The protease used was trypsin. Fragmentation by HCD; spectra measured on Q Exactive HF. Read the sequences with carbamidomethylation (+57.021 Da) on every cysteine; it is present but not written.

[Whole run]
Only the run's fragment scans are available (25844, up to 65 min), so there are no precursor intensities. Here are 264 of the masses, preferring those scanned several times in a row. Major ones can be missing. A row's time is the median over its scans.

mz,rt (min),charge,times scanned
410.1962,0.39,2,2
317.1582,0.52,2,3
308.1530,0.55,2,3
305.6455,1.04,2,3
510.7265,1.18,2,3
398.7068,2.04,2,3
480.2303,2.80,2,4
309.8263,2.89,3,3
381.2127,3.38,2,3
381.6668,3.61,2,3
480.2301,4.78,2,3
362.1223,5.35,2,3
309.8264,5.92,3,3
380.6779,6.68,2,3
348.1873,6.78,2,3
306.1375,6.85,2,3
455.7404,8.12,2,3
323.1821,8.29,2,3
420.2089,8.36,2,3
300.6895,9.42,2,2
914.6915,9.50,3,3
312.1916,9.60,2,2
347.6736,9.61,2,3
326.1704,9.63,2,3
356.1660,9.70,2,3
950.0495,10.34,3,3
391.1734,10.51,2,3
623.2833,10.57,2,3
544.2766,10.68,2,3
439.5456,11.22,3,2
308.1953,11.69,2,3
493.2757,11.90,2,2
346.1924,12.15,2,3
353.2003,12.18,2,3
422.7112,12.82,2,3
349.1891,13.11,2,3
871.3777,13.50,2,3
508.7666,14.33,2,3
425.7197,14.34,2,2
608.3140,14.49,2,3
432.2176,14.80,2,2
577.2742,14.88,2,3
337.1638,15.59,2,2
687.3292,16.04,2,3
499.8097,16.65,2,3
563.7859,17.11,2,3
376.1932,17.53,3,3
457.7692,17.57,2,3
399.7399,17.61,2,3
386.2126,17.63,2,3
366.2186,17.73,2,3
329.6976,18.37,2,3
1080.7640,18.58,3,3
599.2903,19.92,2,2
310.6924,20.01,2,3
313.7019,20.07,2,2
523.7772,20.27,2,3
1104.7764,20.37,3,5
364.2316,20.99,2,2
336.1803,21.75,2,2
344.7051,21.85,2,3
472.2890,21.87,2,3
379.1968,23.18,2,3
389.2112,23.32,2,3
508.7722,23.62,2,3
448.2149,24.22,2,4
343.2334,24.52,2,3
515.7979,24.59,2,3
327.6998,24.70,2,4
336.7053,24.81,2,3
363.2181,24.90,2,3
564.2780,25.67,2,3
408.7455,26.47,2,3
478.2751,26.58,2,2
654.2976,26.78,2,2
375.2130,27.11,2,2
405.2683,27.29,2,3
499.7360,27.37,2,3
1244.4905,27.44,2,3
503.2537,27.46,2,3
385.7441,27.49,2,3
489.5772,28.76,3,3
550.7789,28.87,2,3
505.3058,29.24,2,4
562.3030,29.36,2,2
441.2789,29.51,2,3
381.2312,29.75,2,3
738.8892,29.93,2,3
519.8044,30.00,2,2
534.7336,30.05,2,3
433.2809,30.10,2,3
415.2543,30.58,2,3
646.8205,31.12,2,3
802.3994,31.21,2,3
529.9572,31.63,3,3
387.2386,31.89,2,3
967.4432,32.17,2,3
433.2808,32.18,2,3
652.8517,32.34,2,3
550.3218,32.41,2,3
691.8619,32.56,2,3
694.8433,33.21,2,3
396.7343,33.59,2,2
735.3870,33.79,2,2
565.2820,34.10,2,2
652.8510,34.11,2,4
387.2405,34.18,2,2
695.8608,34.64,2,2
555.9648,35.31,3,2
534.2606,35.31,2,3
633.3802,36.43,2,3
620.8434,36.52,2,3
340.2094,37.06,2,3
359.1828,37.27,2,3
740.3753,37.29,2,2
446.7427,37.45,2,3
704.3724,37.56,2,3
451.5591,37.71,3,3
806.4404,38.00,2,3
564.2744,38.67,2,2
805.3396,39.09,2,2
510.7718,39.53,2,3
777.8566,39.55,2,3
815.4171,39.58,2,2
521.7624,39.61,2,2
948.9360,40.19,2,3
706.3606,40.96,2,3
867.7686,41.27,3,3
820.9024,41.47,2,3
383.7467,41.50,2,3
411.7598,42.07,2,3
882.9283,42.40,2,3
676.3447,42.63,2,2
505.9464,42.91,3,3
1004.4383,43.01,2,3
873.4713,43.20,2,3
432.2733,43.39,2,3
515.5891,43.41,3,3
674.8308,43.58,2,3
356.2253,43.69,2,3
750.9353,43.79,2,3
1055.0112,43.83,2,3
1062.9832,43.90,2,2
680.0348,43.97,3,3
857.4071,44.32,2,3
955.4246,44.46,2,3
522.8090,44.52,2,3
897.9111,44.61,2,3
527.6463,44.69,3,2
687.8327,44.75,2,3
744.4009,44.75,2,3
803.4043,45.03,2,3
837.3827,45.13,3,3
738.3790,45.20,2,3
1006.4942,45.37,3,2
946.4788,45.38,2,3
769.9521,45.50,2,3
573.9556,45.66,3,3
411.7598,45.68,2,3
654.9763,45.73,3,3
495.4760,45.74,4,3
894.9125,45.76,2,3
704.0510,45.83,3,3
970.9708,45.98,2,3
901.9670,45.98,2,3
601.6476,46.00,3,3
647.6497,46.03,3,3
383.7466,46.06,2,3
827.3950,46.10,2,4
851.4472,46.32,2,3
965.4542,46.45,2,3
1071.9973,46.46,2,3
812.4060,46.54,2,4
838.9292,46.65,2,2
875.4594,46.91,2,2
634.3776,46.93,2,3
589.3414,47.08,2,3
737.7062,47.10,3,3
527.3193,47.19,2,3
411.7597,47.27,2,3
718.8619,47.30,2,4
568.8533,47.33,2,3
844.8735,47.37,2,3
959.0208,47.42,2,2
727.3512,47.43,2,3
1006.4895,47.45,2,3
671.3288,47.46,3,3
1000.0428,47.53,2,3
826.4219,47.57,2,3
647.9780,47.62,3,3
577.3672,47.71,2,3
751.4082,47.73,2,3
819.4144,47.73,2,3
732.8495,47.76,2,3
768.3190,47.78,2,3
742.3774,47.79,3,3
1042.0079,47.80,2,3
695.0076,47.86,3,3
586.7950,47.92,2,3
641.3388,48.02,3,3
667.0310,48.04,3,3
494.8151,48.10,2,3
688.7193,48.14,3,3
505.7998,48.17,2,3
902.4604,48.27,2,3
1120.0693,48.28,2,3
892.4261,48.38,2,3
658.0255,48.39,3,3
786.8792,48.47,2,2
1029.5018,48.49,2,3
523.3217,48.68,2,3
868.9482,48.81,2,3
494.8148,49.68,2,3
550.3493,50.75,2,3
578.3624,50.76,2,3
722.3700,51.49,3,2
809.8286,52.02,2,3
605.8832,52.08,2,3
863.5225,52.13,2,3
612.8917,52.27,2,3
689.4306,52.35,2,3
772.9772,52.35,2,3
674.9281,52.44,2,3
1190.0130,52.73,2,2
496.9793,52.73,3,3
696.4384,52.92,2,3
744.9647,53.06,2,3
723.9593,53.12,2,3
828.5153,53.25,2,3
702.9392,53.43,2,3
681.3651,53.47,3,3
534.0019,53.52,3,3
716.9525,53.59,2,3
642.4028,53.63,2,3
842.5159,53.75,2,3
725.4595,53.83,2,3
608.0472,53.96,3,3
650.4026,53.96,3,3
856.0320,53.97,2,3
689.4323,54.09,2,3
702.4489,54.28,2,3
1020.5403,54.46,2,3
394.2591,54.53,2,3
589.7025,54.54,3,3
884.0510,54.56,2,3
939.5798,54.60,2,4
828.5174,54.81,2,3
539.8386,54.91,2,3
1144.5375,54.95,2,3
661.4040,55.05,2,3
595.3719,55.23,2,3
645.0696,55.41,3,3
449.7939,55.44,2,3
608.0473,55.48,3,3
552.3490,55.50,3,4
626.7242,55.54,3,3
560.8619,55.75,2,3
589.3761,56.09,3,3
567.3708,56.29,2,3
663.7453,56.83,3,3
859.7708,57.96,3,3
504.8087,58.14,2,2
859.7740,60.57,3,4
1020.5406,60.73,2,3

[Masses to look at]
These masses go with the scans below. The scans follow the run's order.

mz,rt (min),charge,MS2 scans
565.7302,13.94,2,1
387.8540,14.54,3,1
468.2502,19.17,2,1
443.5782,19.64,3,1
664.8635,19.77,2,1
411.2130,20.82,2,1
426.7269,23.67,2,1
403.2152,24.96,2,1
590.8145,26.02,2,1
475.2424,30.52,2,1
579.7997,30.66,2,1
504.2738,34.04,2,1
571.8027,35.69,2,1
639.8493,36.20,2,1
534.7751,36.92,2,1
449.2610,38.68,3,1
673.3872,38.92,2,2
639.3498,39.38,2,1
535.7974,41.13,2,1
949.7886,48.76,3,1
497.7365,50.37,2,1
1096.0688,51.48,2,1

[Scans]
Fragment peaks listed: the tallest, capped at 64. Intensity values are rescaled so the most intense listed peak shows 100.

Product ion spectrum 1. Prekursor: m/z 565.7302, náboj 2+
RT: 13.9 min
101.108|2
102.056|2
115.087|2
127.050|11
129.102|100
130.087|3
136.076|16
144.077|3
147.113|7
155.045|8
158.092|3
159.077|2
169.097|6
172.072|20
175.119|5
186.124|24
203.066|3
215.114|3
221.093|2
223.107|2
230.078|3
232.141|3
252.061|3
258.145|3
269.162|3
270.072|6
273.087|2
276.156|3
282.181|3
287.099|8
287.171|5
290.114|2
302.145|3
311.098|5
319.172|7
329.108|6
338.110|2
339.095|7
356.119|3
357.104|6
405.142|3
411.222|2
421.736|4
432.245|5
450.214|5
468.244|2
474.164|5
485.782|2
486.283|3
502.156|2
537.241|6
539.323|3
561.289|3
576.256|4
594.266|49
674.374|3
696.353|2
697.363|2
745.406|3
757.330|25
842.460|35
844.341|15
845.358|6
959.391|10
Peptide: GNDSYGSMSGR [high]
Fragment ions:
136.076 → imm(Y)
144.077 → a2
155.045 → b2-NH3
158.092 → y1-NH3
172.072 → b2
175.119 → y1
215.114 → y2-NH3
232.141 → y2
270.072 → b3-NH3
287.099 → b3
302.145 → y3-NH3
319.172 → y3
356.119 → b4-H2O
357.104 → b4-NH3
450.214 → y4
537.241 → y5
576.256 → y6-H2O
594.266 → y6
757.330 → y7
959.391 → y9

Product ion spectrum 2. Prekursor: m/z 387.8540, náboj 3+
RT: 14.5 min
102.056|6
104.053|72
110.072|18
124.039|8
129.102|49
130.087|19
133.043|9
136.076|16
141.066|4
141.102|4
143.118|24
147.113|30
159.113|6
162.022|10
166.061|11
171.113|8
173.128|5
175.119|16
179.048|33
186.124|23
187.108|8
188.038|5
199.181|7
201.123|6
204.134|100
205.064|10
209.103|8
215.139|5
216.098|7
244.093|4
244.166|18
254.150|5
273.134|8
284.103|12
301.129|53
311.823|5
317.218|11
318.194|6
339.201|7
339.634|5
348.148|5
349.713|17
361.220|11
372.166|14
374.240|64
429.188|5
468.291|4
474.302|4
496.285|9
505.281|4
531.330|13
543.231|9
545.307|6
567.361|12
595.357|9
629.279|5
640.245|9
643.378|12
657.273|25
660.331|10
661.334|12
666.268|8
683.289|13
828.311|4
Peptide: YHAGNNMGIGK [high]
Fragment ions:
104.053 → imm(M)
110.072 → imm(H)
129.102 → y1-H2O
130.087 → y1-NH3
136.076 → imm(Y)
143.118 → int. GI-CO
147.113 → y1
159.113 → y3++
171.113 → int. GI
186.124 → y2-H2O
187.108 → y2-NH3
204.134 → y2
209.103 → int. HA
273.134 → a2
301.129 → b2
317.218 → y3
372.166 → b3
374.240 → y4
429.188 → b4
505.281 → y5
543.231 → b5
629.279 → a6
640.245 → b6-NH3
657.273 → b6
828.311 → b8-NH3

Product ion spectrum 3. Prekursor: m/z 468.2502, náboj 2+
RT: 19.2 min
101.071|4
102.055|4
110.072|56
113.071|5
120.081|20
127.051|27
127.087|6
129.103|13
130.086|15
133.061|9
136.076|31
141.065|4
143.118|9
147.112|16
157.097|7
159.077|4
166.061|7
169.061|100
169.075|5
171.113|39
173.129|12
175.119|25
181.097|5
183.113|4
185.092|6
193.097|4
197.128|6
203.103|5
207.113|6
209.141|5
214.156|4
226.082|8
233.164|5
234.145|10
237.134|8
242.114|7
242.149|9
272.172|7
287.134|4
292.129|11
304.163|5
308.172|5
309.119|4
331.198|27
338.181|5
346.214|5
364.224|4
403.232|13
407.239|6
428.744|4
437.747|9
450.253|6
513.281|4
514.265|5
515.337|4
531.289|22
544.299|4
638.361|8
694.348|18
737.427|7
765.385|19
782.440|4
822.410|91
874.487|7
Peptide: IGAYQVER [high]
Fragment ions:
101.071 → imm(Q)
102.055 → imm(E)
136.076 → imm(Y)
143.118 → a2
171.113 → b2
175.119 → y1
214.156 → a3
242.149 → b3
287.134 → y2-NH3
292.129 → int. GAY
304.163 → y2
403.232 → y3
513.281 → y4-H2O
514.265 → y4-NH3
531.289 → y4
694.348 → y5
765.385 → y6
822.410 → y7

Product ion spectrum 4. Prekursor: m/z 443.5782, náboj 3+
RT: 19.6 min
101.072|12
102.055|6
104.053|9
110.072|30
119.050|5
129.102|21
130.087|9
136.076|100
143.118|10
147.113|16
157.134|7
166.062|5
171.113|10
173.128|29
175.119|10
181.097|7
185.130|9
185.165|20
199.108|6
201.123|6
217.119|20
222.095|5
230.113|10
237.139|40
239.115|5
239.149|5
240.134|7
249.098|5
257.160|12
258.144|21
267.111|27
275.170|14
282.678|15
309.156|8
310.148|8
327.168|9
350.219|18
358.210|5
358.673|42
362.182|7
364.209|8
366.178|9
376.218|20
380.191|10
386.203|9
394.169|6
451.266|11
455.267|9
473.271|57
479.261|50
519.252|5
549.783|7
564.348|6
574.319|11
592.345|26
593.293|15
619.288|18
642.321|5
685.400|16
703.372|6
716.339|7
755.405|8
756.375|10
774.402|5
Peptide: IVHEIYTPTQK [high]
Fragment ions:
101.072 → imm(Q)
102.055 → imm(E)
110.072 → imm(H)
129.102 → y1-H2O
130.087 → y1-NH3
136.076 → imm(Y)
147.113 → y1
171.113 → int. TP-CO
181.097 → int. TP-H2O
185.165 → a2
199.108 → int. TP
230.113 → int. TQ
237.139 → y4++
240.134 → b4++
257.160 → y2-H2O
258.144 → y2-NH3
275.170 → y2
309.156 → int. PTQ-H2O
327.168 → int. PTQ
350.219 → b3
358.210 → y3-H2O
362.182 → int. HEI-H2O
366.178 → int. VHE
376.218 → y3
380.191 → int. HEI
451.266 → a4
473.271 → y4
479.261 → b4
549.783 → y9-H2O++
564.348 → a5
574.319 → y5
592.345 → b5
755.405 → b6

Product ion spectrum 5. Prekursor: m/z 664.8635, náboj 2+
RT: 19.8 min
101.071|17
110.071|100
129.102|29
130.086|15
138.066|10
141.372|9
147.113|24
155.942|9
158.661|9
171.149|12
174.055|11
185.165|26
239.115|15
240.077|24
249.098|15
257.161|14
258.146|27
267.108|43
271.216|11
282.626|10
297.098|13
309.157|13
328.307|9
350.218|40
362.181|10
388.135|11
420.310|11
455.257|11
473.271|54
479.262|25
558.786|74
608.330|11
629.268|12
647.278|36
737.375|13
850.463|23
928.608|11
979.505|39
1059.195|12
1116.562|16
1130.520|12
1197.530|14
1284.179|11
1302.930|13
The same neutral mass as scan 4, at another charge and at about the same time. The peaks in common include that scan's b3, b4, y1 and y4.
Peptide: IVHEIYTPTQK [high]
Fragment ions:
101.071 → imm(Q)
110.071 → imm(H)
129.102 → y1-H2O
130.086 → y1-NH3
147.113 → y1
185.165 → a2
239.115 → int. HE-CO
249.098 → int. HE-H2O
257.161 → y2-H2O
258.146 → y2-NH3
267.108 → int. HE
350.218 → b3
455.257 → y4-H2O
473.271 → y4
479.262 → b4
558.786 → y9++
608.330 → y10++
737.375 → y6
850.463 → y7
979.505 → y8
1116.562 → y9

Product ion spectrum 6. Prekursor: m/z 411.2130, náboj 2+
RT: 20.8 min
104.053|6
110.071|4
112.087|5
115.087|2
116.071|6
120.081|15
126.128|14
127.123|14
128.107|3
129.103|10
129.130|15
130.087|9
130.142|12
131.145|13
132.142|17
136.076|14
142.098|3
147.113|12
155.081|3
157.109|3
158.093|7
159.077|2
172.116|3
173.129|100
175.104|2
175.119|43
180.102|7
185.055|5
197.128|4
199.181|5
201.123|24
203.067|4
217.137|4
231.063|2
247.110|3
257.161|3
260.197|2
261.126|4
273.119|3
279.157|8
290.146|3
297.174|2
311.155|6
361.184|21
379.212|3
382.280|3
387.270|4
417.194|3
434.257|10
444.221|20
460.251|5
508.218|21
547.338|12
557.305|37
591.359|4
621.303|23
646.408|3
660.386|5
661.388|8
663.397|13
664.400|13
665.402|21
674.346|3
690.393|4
Peptide: SLLM[Oxidation]ADR [high]
Fragment ions:
104.053 → imm(M)
112.087 → imm(R-NH3)
157.109 → y1-H2O
158.093 → y1-NH3
173.129 → a2
175.119 → y1
201.123 → b2
273.119 → y2-NH3
279.157 → y5-CH4SO++
290.146 → y2
311.155 → y5++
361.184 → y3
379.212 → precursor-CH4SO++
444.221 → y4-CH4SO
508.218 → y4
557.305 → y5-CH4SO
621.303 → y5

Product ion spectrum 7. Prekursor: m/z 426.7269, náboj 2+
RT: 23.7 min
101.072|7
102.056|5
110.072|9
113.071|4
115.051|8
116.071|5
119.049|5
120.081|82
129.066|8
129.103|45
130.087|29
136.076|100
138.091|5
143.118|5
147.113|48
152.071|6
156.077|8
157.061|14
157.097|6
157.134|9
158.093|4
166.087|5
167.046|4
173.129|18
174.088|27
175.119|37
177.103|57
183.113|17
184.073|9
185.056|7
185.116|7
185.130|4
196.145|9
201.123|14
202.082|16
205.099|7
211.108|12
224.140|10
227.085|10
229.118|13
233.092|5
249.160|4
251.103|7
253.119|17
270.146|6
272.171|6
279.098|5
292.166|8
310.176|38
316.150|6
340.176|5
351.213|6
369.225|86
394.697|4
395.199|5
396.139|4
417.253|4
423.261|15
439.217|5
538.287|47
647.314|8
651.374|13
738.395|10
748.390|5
Peptide: NSIDLYK [high]
Fragment ions:
129.103 → y1-H2O
130.087 → y1-NH3
136.076 → imm(Y)
147.113 → y1
174.088 → a2
184.073 → b2-H2O
185.056 → b2-NH3
202.082 → b2
292.166 → y2-H2O
310.176 → y2
316.150 → int. SID
423.261 → y3
538.287 → y4
651.374 → y5

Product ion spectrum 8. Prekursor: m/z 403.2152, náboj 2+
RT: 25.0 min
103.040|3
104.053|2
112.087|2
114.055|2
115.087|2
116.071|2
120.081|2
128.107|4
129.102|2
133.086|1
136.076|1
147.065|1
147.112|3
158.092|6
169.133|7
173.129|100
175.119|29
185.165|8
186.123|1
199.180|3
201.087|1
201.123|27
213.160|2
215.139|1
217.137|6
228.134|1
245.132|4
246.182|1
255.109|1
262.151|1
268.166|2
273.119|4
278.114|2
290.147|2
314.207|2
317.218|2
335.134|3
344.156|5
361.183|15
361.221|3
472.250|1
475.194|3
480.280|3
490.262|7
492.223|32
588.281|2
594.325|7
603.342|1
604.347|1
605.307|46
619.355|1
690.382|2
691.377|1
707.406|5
Relative to scan 6, this peptide measures about 16.00 Da lighter. The peaks in common include that scan's b2, y1, y2 and y3. Shifted by that mass: that scan's y4 to 492.223, y5 to 605.307.
Peptide: SLLMADR [fairly high]
Fragment ions:
104.053 → imm(M)
112.087 → imm(R-NH3)
158.092 → y1-NH3
173.129 → a2
175.119 → y1
201.123 → b2
217.137 → int. LM-CO
245.132 → int. LM
273.119 → y2-NH3
290.147 → y2
314.207 → b3
344.156 → y3-NH3
361.183 → y3
475.194 → y4-NH3
492.223 → y4
588.281 → y5-NH3
605.307 → y5
Another precursor seems to contribute: VLNYGLK (2+), giving y1 147.112, b2 213.160, y3 317.218, y4 480.280, y5 594.325, y6 707.406

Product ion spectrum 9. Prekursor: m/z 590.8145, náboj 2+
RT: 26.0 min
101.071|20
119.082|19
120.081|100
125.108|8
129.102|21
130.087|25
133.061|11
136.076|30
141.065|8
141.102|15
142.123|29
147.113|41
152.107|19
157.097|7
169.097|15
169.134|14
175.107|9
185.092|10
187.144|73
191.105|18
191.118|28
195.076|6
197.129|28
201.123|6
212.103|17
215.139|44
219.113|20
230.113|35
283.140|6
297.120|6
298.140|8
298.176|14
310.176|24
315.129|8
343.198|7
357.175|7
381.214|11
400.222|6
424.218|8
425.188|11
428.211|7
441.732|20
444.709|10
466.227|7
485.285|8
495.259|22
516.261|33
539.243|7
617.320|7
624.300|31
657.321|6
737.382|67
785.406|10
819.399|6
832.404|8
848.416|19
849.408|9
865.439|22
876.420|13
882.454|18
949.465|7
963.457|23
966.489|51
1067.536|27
Peptide: LTTQLENAYK [high]
Fragment ions:
101.071 → imm(Q)
129.102 → y1-H2O
130.087 → y1-NH3
136.076 → imm(Y)
147.113 → y1
187.144 → a2
197.129 → b2-H2O
212.103 → int. TQ-H2O
215.139 → b2
230.113 → int. TQ
297.120 → int. ENA-H2O
298.176 → b3-H2O
310.176 → y2
315.129 → int. ENA
343.198 → int. TQL
357.175 → int. LEN
381.214 → y3
424.218 → y7-H2O++
428.211 → int. LENA
495.259 → y4
624.300 → y5
737.382 → y6
848.416 → y7-NH3
865.439 → y7
949.465 → y8-NH3
966.489 → y8
1067.536 → y9

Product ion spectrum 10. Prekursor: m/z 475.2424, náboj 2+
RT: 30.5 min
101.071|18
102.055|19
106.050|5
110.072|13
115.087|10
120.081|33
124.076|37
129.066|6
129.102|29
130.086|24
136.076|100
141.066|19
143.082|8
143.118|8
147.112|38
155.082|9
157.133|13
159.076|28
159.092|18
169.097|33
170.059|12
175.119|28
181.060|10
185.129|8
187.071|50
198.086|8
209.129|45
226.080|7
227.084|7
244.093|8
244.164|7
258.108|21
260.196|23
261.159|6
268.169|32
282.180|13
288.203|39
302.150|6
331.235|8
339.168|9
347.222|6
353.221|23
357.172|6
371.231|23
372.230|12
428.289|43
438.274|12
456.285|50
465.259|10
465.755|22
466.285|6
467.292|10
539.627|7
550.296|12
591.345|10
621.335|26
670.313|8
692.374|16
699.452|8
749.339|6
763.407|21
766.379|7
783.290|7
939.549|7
Peptide: GEAAAFDLR [fairly high]
Fragment ions:
102.055 → imm(E)
120.081 → imm(F)
159.076 → a2
175.119 → y1
187.071 → b2
258.108 → b3
288.203 → y2
550.296 → y4
621.335 → y5
692.374 → y6
763.407 → y7

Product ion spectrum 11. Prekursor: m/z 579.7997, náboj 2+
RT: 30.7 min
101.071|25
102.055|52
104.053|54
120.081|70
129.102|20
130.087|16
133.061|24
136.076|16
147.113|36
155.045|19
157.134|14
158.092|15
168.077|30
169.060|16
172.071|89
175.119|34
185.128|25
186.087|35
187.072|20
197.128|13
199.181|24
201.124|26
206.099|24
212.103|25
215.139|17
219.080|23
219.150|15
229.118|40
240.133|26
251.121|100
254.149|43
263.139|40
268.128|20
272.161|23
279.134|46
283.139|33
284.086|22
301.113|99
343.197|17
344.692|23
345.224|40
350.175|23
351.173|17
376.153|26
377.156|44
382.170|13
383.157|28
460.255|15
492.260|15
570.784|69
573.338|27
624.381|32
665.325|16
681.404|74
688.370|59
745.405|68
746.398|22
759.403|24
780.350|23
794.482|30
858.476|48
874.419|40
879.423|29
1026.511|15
Peptide: NGEIGPVM[Oxidation]LGR [high]
Fragment ions:
102.055 → imm(E)
104.053 → imm(M)
155.045 → b2-NH3
158.092 → y1-NH3
172.071 → b2
175.119 → y1
254.149 → int. GPV
284.086 → b3-NH3
301.113 → b3
344.692 → y6++
345.224 → y3
492.260 → y4
624.381 → y6-CH4SO
681.404 → y7-CH4SO
688.370 → y6
745.405 → y7
794.482 → y8-CH4SO
858.476 → y8

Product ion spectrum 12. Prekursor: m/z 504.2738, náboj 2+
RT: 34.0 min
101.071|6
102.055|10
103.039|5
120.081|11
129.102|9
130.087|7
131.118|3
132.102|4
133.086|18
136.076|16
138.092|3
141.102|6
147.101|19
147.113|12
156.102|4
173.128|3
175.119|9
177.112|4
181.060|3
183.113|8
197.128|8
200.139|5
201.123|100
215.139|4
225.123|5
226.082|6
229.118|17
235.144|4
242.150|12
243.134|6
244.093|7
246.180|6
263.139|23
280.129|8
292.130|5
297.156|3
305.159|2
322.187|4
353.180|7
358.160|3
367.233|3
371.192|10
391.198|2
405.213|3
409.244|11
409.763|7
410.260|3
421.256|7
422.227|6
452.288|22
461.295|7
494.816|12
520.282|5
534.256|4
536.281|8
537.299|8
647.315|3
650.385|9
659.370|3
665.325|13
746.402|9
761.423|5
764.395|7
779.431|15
Peptide: DLEIQYVK [fairly high]
Fragment ions:
101.071 → imm(Q)
102.055 → imm(E)
129.102 → y1-H2O
130.087 → y1-NH3
136.076 → imm(Y)
147.113 → y1
201.123 → a2
229.118 → b2
246.180 → y2
353.180 → int. EIQ-H2O
358.160 → b3
371.192 → int. EIQ
391.198 → int. QYV
405.213 → int. IQY
409.244 → y3
520.282 → y4-NH3
534.256 → int. EIQY
537.299 → y4
650.385 → y5
761.423 → y6-H2O
779.431 → y6

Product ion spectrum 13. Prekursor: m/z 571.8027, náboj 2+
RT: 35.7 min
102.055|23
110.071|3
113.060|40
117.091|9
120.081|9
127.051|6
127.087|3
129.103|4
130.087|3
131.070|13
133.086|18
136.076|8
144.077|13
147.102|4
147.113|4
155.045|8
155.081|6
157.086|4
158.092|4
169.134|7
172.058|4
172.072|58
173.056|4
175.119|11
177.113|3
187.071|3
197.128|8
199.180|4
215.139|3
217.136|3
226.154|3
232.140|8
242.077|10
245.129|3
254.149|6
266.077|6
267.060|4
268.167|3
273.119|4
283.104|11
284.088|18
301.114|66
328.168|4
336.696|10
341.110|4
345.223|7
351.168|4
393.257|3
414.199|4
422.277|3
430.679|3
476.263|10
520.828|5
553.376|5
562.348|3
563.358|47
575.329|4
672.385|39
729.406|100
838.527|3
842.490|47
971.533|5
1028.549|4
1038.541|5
Against scan 11, the neutral mass is about 15.99 Da lighter. Recurring here: that scan's b2, b3, y1 and y3. Moved by the same mass, divided by the ion's charge: scan 11's y4 to 476.263, y6 to 672.385, y6++ to 336.696, y7 to 729.406, y8 to 842.490.
Peptide: NGEIGPVMLGR [high]
Fragment ions:
102.055 → imm(E)
127.087 → int. GP-CO
144.077 → a2
155.045 → b2-NH3
155.081 → int. GP
158.092 → y1-NH3
169.134 → int. PV-CO
172.072 → b2
175.119 → y1
187.071 → int. GE
197.128 → int. PV
217.136 → int. ML-CO
232.140 → y2
245.129 → int. ML
254.149 → int. GPV
268.167 → int. IGP
273.119 → a3
283.104 → b3-H2O
284.088 → b3-NH3
301.114 → b3
328.168 → int. PVM
336.696 → y6++
345.223 → y3
414.199 → b4
476.263 → y4
575.329 → y5
672.385 → y6
729.406 → y7
842.490 → y8
971.533 → y9
1028.549 → y10

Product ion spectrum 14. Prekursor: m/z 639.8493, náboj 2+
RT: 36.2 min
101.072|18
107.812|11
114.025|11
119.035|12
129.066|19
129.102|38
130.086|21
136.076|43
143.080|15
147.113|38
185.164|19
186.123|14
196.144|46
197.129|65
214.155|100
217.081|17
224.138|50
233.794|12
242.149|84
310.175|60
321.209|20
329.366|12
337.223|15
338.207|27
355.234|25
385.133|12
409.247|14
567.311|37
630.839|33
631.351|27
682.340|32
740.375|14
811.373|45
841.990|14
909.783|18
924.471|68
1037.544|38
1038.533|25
Peptide: QLILEDGTVYK [high]
Fragment ions:
101.072 → a1
129.102 → y1-H2O
130.086 → y1-NH3
136.076 → imm(Y)
147.113 → y1
214.155 → a2
224.138 → b2-H2O
242.149 → b2
310.175 → y2
337.223 → b3-H2O
338.207 → b3-NH3
355.234 → b3
409.247 → y3
567.311 → y5
630.839 → precursor-H2O++
682.340 → y6
811.373 → y7
924.471 → y8
1037.544 → y9

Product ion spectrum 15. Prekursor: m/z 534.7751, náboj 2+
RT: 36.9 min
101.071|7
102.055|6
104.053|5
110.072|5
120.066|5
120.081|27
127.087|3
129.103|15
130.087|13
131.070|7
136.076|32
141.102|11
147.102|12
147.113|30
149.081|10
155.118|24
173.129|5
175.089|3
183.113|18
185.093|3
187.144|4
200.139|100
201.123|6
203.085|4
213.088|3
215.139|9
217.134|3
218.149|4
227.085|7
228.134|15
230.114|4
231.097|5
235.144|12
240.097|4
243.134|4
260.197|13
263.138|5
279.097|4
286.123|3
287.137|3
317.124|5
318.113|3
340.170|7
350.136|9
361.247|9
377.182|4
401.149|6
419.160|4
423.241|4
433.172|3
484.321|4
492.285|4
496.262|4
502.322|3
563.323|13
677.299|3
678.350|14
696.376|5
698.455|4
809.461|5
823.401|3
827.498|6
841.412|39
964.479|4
Peptide: NIYDAMTIK [high]
Fragment ions:
104.053 → imm(M)
129.103 → y1-H2O
130.087 → y1-NH3
136.076 → imm(Y)
147.113 → y1
175.089 → int. AM-CO
187.144 → int. TI-CO
200.139 → a2
203.085 → int. AM
215.139 → int. TI
228.134 → b2
260.197 → y2
279.097 → int. YD
318.113 → int. DAM
350.136 → int. YDA
361.247 → y3
419.160 → int. DAMT
492.285 → y4
563.323 → y5
678.350 → y6
823.401 → y7-H2O
841.412 → y7

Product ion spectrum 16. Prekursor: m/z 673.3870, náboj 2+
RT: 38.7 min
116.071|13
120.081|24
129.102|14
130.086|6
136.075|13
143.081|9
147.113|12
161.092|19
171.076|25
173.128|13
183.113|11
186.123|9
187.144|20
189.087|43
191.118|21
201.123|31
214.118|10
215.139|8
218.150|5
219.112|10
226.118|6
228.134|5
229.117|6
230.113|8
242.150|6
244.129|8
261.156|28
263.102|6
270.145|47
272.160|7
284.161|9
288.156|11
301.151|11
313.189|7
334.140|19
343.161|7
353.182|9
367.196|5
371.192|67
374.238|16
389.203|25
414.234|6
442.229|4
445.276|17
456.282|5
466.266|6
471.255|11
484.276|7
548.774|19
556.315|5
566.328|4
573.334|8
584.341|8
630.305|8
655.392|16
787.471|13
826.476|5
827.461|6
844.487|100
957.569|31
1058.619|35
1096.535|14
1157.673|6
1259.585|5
Peptide: STVTIGLTQALNK [high]
Fragment ions:
129.102 → y1-H2O
130.086 → y1-NH3
147.113 → y1
161.092 → a2
171.076 → b2-H2O
173.128 → int. TV-CO
183.113 → int. TV-H2O
187.144 → int. TI-CO
189.087 → b2
201.123 → int. TV
215.139 → int. TI
228.134 → int. LN
230.113 → int. TQ
244.129 → y2-NH3
261.156 → y2
270.145 → b3-H2O
272.160 → int. TIG
288.156 → b3
301.151 → int. TQA
313.189 → int. QAL
371.192 → b4-H2O
374.238 → y3
389.203 → b4
414.234 → y8-NH3++
445.276 → y4
484.276 → b5-H2O
573.334 → y5
787.471 → y7
826.476 → y8-H2O
827.461 → y8-NH3
844.487 → y8
957.569 → y9
1058.619 → y10

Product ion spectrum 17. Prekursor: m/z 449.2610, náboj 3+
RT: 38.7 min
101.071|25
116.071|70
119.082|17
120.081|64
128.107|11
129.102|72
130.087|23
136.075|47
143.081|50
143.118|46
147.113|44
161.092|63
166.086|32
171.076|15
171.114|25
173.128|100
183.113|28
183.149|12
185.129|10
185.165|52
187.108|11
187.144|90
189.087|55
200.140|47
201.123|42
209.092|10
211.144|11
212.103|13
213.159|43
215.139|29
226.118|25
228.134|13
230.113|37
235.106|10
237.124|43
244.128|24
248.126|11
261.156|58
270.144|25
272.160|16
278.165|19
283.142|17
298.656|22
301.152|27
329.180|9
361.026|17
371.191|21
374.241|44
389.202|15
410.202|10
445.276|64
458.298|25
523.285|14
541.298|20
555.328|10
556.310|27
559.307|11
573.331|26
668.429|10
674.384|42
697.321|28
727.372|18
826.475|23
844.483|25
Same neutral mass as scan 16, in a different charge state and at about the same time. The peaks in common include that scan's b2, b4, y1, y2, y3, y4, y5 and y8.
Peptide: STVTIGLTQALNK [high]
Fragment ions:
101.071 → imm(Q)
129.102 → y1-H2O
130.087 → y1-NH3
147.113 → y1
161.092 → a2
171.076 → b2-H2O
189.087 → b2
244.128 → y2-NH3
261.156 → y2
270.144 → b3-H2O
272.160 → int. TIG
283.142 → int. TQA-H2O
301.152 → int. TQA
329.180 → y6-NH3++
371.191 → b4-H2O
374.241 → y3
389.202 → b4
445.276 → y4
541.298 → b6-H2O
556.310 → y5-NH3
559.307 → b6
573.331 → y5
674.384 → y6
826.475 → y8-H2O
844.483 → y8

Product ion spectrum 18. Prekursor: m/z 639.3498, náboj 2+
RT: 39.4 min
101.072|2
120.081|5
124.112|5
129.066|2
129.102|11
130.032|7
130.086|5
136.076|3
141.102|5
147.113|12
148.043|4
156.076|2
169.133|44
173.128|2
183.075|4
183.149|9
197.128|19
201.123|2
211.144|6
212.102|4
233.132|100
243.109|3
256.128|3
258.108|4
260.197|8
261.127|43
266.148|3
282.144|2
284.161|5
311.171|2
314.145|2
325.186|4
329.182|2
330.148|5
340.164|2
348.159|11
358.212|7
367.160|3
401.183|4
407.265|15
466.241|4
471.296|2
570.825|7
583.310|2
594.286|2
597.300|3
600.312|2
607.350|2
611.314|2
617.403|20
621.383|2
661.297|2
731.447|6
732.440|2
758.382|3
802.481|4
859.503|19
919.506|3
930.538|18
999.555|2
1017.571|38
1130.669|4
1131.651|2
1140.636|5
Peptide: M[Oxidation]LSAGANPIFLK [high]
Fragment ions:
101.072 → int. AG-CO
120.081 → imm(F)
129.066 → int. AG
129.102 → y1-H2O
130.086 → y1-NH3
147.113 → y1
173.128 → int. LS-CO
183.149 → int. PI-CO
197.128 → b2-CH4SO
201.123 → int. LS
211.144 → int. PI
212.102 → int. NP
233.132 → a2
243.109 → int. GAN
260.197 → y2
261.127 → b2
284.161 → b3-CH4SO
314.145 → int. AGAN
325.186 → int. NPI
329.182 → int. LSAG
330.148 → b3-H2O
340.164 → int. GANP
348.159 → b3
358.212 → int. PIF
401.183 → b4-H2O
407.265 → y3
471.296 → int. PIFL
597.300 → b7-CH4SO
607.350 → precursor-CH4SO++
617.403 → y5
661.297 → b7
731.447 → y6
802.481 → y7
859.503 → y8
930.538 → y9
999.555 → y10-H2O
1017.571 → y10

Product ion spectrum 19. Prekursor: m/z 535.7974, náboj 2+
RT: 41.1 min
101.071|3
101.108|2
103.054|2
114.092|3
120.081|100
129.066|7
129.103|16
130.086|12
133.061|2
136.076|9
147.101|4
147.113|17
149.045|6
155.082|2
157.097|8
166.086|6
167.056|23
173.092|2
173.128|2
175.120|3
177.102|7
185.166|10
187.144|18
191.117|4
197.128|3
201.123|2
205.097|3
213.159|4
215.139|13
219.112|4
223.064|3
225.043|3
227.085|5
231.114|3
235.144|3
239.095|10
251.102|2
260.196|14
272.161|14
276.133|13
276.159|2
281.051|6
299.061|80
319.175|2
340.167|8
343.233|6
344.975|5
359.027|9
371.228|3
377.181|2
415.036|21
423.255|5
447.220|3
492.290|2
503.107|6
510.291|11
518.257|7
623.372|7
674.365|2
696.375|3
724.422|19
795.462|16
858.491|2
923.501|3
Peptide: AGFATISYLK [high]
Fragment ions:
101.071 → a2
101.108 → imm(K)
120.081 → imm(F)
129.066 → b2
129.103 → y1-H2O
130.086 → y1-NH3
136.076 → imm(Y)
147.113 → y1
260.196 → y2
276.133 → b3
377.181 → int. GFAT
423.255 → y3
510.291 → y4
623.372 → y5
724.422 → y6
795.462 → y7

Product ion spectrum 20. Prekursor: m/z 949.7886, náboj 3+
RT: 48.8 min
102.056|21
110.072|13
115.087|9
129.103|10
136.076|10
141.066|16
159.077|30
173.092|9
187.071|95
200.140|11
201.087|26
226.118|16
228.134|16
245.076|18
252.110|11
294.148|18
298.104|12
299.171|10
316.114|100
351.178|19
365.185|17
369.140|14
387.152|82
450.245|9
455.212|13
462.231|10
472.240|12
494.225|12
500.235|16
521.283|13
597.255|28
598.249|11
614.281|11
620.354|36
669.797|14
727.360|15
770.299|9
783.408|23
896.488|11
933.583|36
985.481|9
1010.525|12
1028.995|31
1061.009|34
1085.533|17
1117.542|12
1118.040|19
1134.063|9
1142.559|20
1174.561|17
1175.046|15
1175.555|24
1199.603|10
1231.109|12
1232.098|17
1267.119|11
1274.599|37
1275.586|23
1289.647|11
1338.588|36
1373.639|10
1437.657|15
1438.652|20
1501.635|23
Peptide: ADEALNIGLVNHVYPQETLM[Oxidation]EEAM[Oxidation]K [high]
Fragment ions:
102.056 → imm(E)
110.072 → imm(H)
129.103 → y1-H2O
136.076 → imm(Y)
159.077 → a2
173.092 → int. EA-CO
187.071 → b2
200.140 → int. LN-CO
201.087 → int. EA
226.118 → int. PQ
228.134 → int. LN
245.076 → int. DE
252.110 → int. NH
294.148 → y2
298.104 → b3-H2O
299.171 → int. ALN
316.114 → b3
351.178 → int. VNH
365.185 → y3
369.140 → b4-H2O
387.152 → b4
450.245 → int. VNHV
472.240 → a5
494.225 → y4
500.235 → b5
597.255 → b6-NH3
614.281 → b6
669.797 → y11++
727.360 → b7
770.299 → y6
1061.009 → y18++
1117.542 → y19++
1118.040 → y19++ 13C
1174.561 → y20++
1231.109 → y21++
1274.599 → y11-CH4SO
1338.588 → y11
1437.657 → y12-CH4SO
1438.652 → y12-CH4SO 13C
1501.635 → y12

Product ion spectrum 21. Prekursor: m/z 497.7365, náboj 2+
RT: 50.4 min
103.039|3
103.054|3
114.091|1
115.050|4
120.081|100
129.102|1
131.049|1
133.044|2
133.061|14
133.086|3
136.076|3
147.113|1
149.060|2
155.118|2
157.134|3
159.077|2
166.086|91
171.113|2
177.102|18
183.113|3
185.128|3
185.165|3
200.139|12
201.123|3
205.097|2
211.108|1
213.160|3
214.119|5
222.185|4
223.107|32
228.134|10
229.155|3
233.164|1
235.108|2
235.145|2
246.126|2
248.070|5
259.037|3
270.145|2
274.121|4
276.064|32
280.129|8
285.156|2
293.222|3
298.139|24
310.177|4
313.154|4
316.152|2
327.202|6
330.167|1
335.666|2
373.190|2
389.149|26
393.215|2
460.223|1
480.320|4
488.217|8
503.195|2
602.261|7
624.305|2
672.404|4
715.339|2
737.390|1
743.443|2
Peptide: DCLVNIGGF [high]
Fragment ions:
115.050 → int. GG
120.081 → imm(F)
133.044 → imm(C(cam))
166.086 → y1
171.113 → int. IG
185.165 → int. LV-CO
200.139 → int. NI-CO
205.097 → y2-H2O
213.160 → int. LV
214.119 → int. VN
223.107 → y2
228.134 → int. NI
246.126 → int. CL-CO
248.070 → a2
274.121 → int. CL
276.064 → b2
280.129 → y3
285.156 → int. NIG
327.202 → int. LVN
373.190 → int. CLV
389.149 → b3
393.215 → y4
460.223 → a4
488.217 → b4
602.261 → b5
715.339 → b6

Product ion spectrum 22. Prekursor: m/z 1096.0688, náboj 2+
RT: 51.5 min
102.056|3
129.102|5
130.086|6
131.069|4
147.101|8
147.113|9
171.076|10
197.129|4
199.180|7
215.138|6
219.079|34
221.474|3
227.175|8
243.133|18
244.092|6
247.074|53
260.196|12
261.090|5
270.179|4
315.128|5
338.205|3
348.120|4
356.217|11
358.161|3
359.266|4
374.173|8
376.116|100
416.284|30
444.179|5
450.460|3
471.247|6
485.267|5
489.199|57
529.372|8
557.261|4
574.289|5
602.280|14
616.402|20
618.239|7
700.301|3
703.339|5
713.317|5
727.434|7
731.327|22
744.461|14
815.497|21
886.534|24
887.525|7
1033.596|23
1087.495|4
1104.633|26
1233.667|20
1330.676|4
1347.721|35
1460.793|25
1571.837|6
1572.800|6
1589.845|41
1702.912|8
Peptide: DMELIELNEAFAAQSLGVIK [high]
Fragment ions:
102.056 → imm(E)
129.102 → y1-H2O
130.086 → y1-NH3
147.113 → y1
199.180 → int. LI-CO
215.138 → int. EL-CO
219.079 → a2
227.175 → int. LI
243.133 → int. EL
244.092 → int. NE
247.074 → b2
260.196 → y2
261.090 → int. ME
270.179 → int. LGV
315.128 → int. NEA
338.205 → int. ELI-H2O
348.120 → a3
356.217 → int. ELI
359.266 → y3
374.173 → int. MEL
376.116 → b3
416.284 → y4
489.199 → b4
529.372 → y5
574.289 → a5
602.280 → b5
616.402 → y6
713.317 → b6-H2O
727.434 → y7-NH3
731.327 → b6
744.461 → y7
815.497 → y8
886.534 → y9
1033.596 → y10
1087.495 → b9
1104.633 → y11
1233.667 → y12
1347.721 → y13
1460.793 → y14
1571.837 → y15-H2O
1589.845 → y15
1702.912 → y16

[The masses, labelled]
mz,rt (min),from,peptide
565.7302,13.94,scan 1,GNDSYGSMSGR
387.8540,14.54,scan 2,YHAGNNMGIGK
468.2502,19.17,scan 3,IGAYQVER
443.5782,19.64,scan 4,IVHEIYTPTQK
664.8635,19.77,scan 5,IVHEIYTPTQK
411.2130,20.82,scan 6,SLLM[Oxidation]ADR
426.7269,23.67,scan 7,NSIDLYK
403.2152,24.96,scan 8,SLLMADR
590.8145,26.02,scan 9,LTTQLENAYK
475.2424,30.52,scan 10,GEAAAFDLR
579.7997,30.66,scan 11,NGEIGPVM[Oxidation]LGR
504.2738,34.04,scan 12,DLEIQYVK
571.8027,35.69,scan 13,NGEIGPVMLGR
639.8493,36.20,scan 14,QLILEDGTVYK
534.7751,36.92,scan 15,NIYDAMTIK
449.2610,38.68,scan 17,STVTIGLTQALNK
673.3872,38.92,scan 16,STVTIGLTQALNK
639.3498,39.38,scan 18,M[Oxidation]LSAGANPIFLK
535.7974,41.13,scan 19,AGFATISYLK
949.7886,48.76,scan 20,ADEALNIGLVNHVYPQETLM[Oxidation]EEAM[Oxidation]K
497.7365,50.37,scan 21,DCLVNIGGF
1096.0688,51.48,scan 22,DMELIELNEAFAAQSLGVIK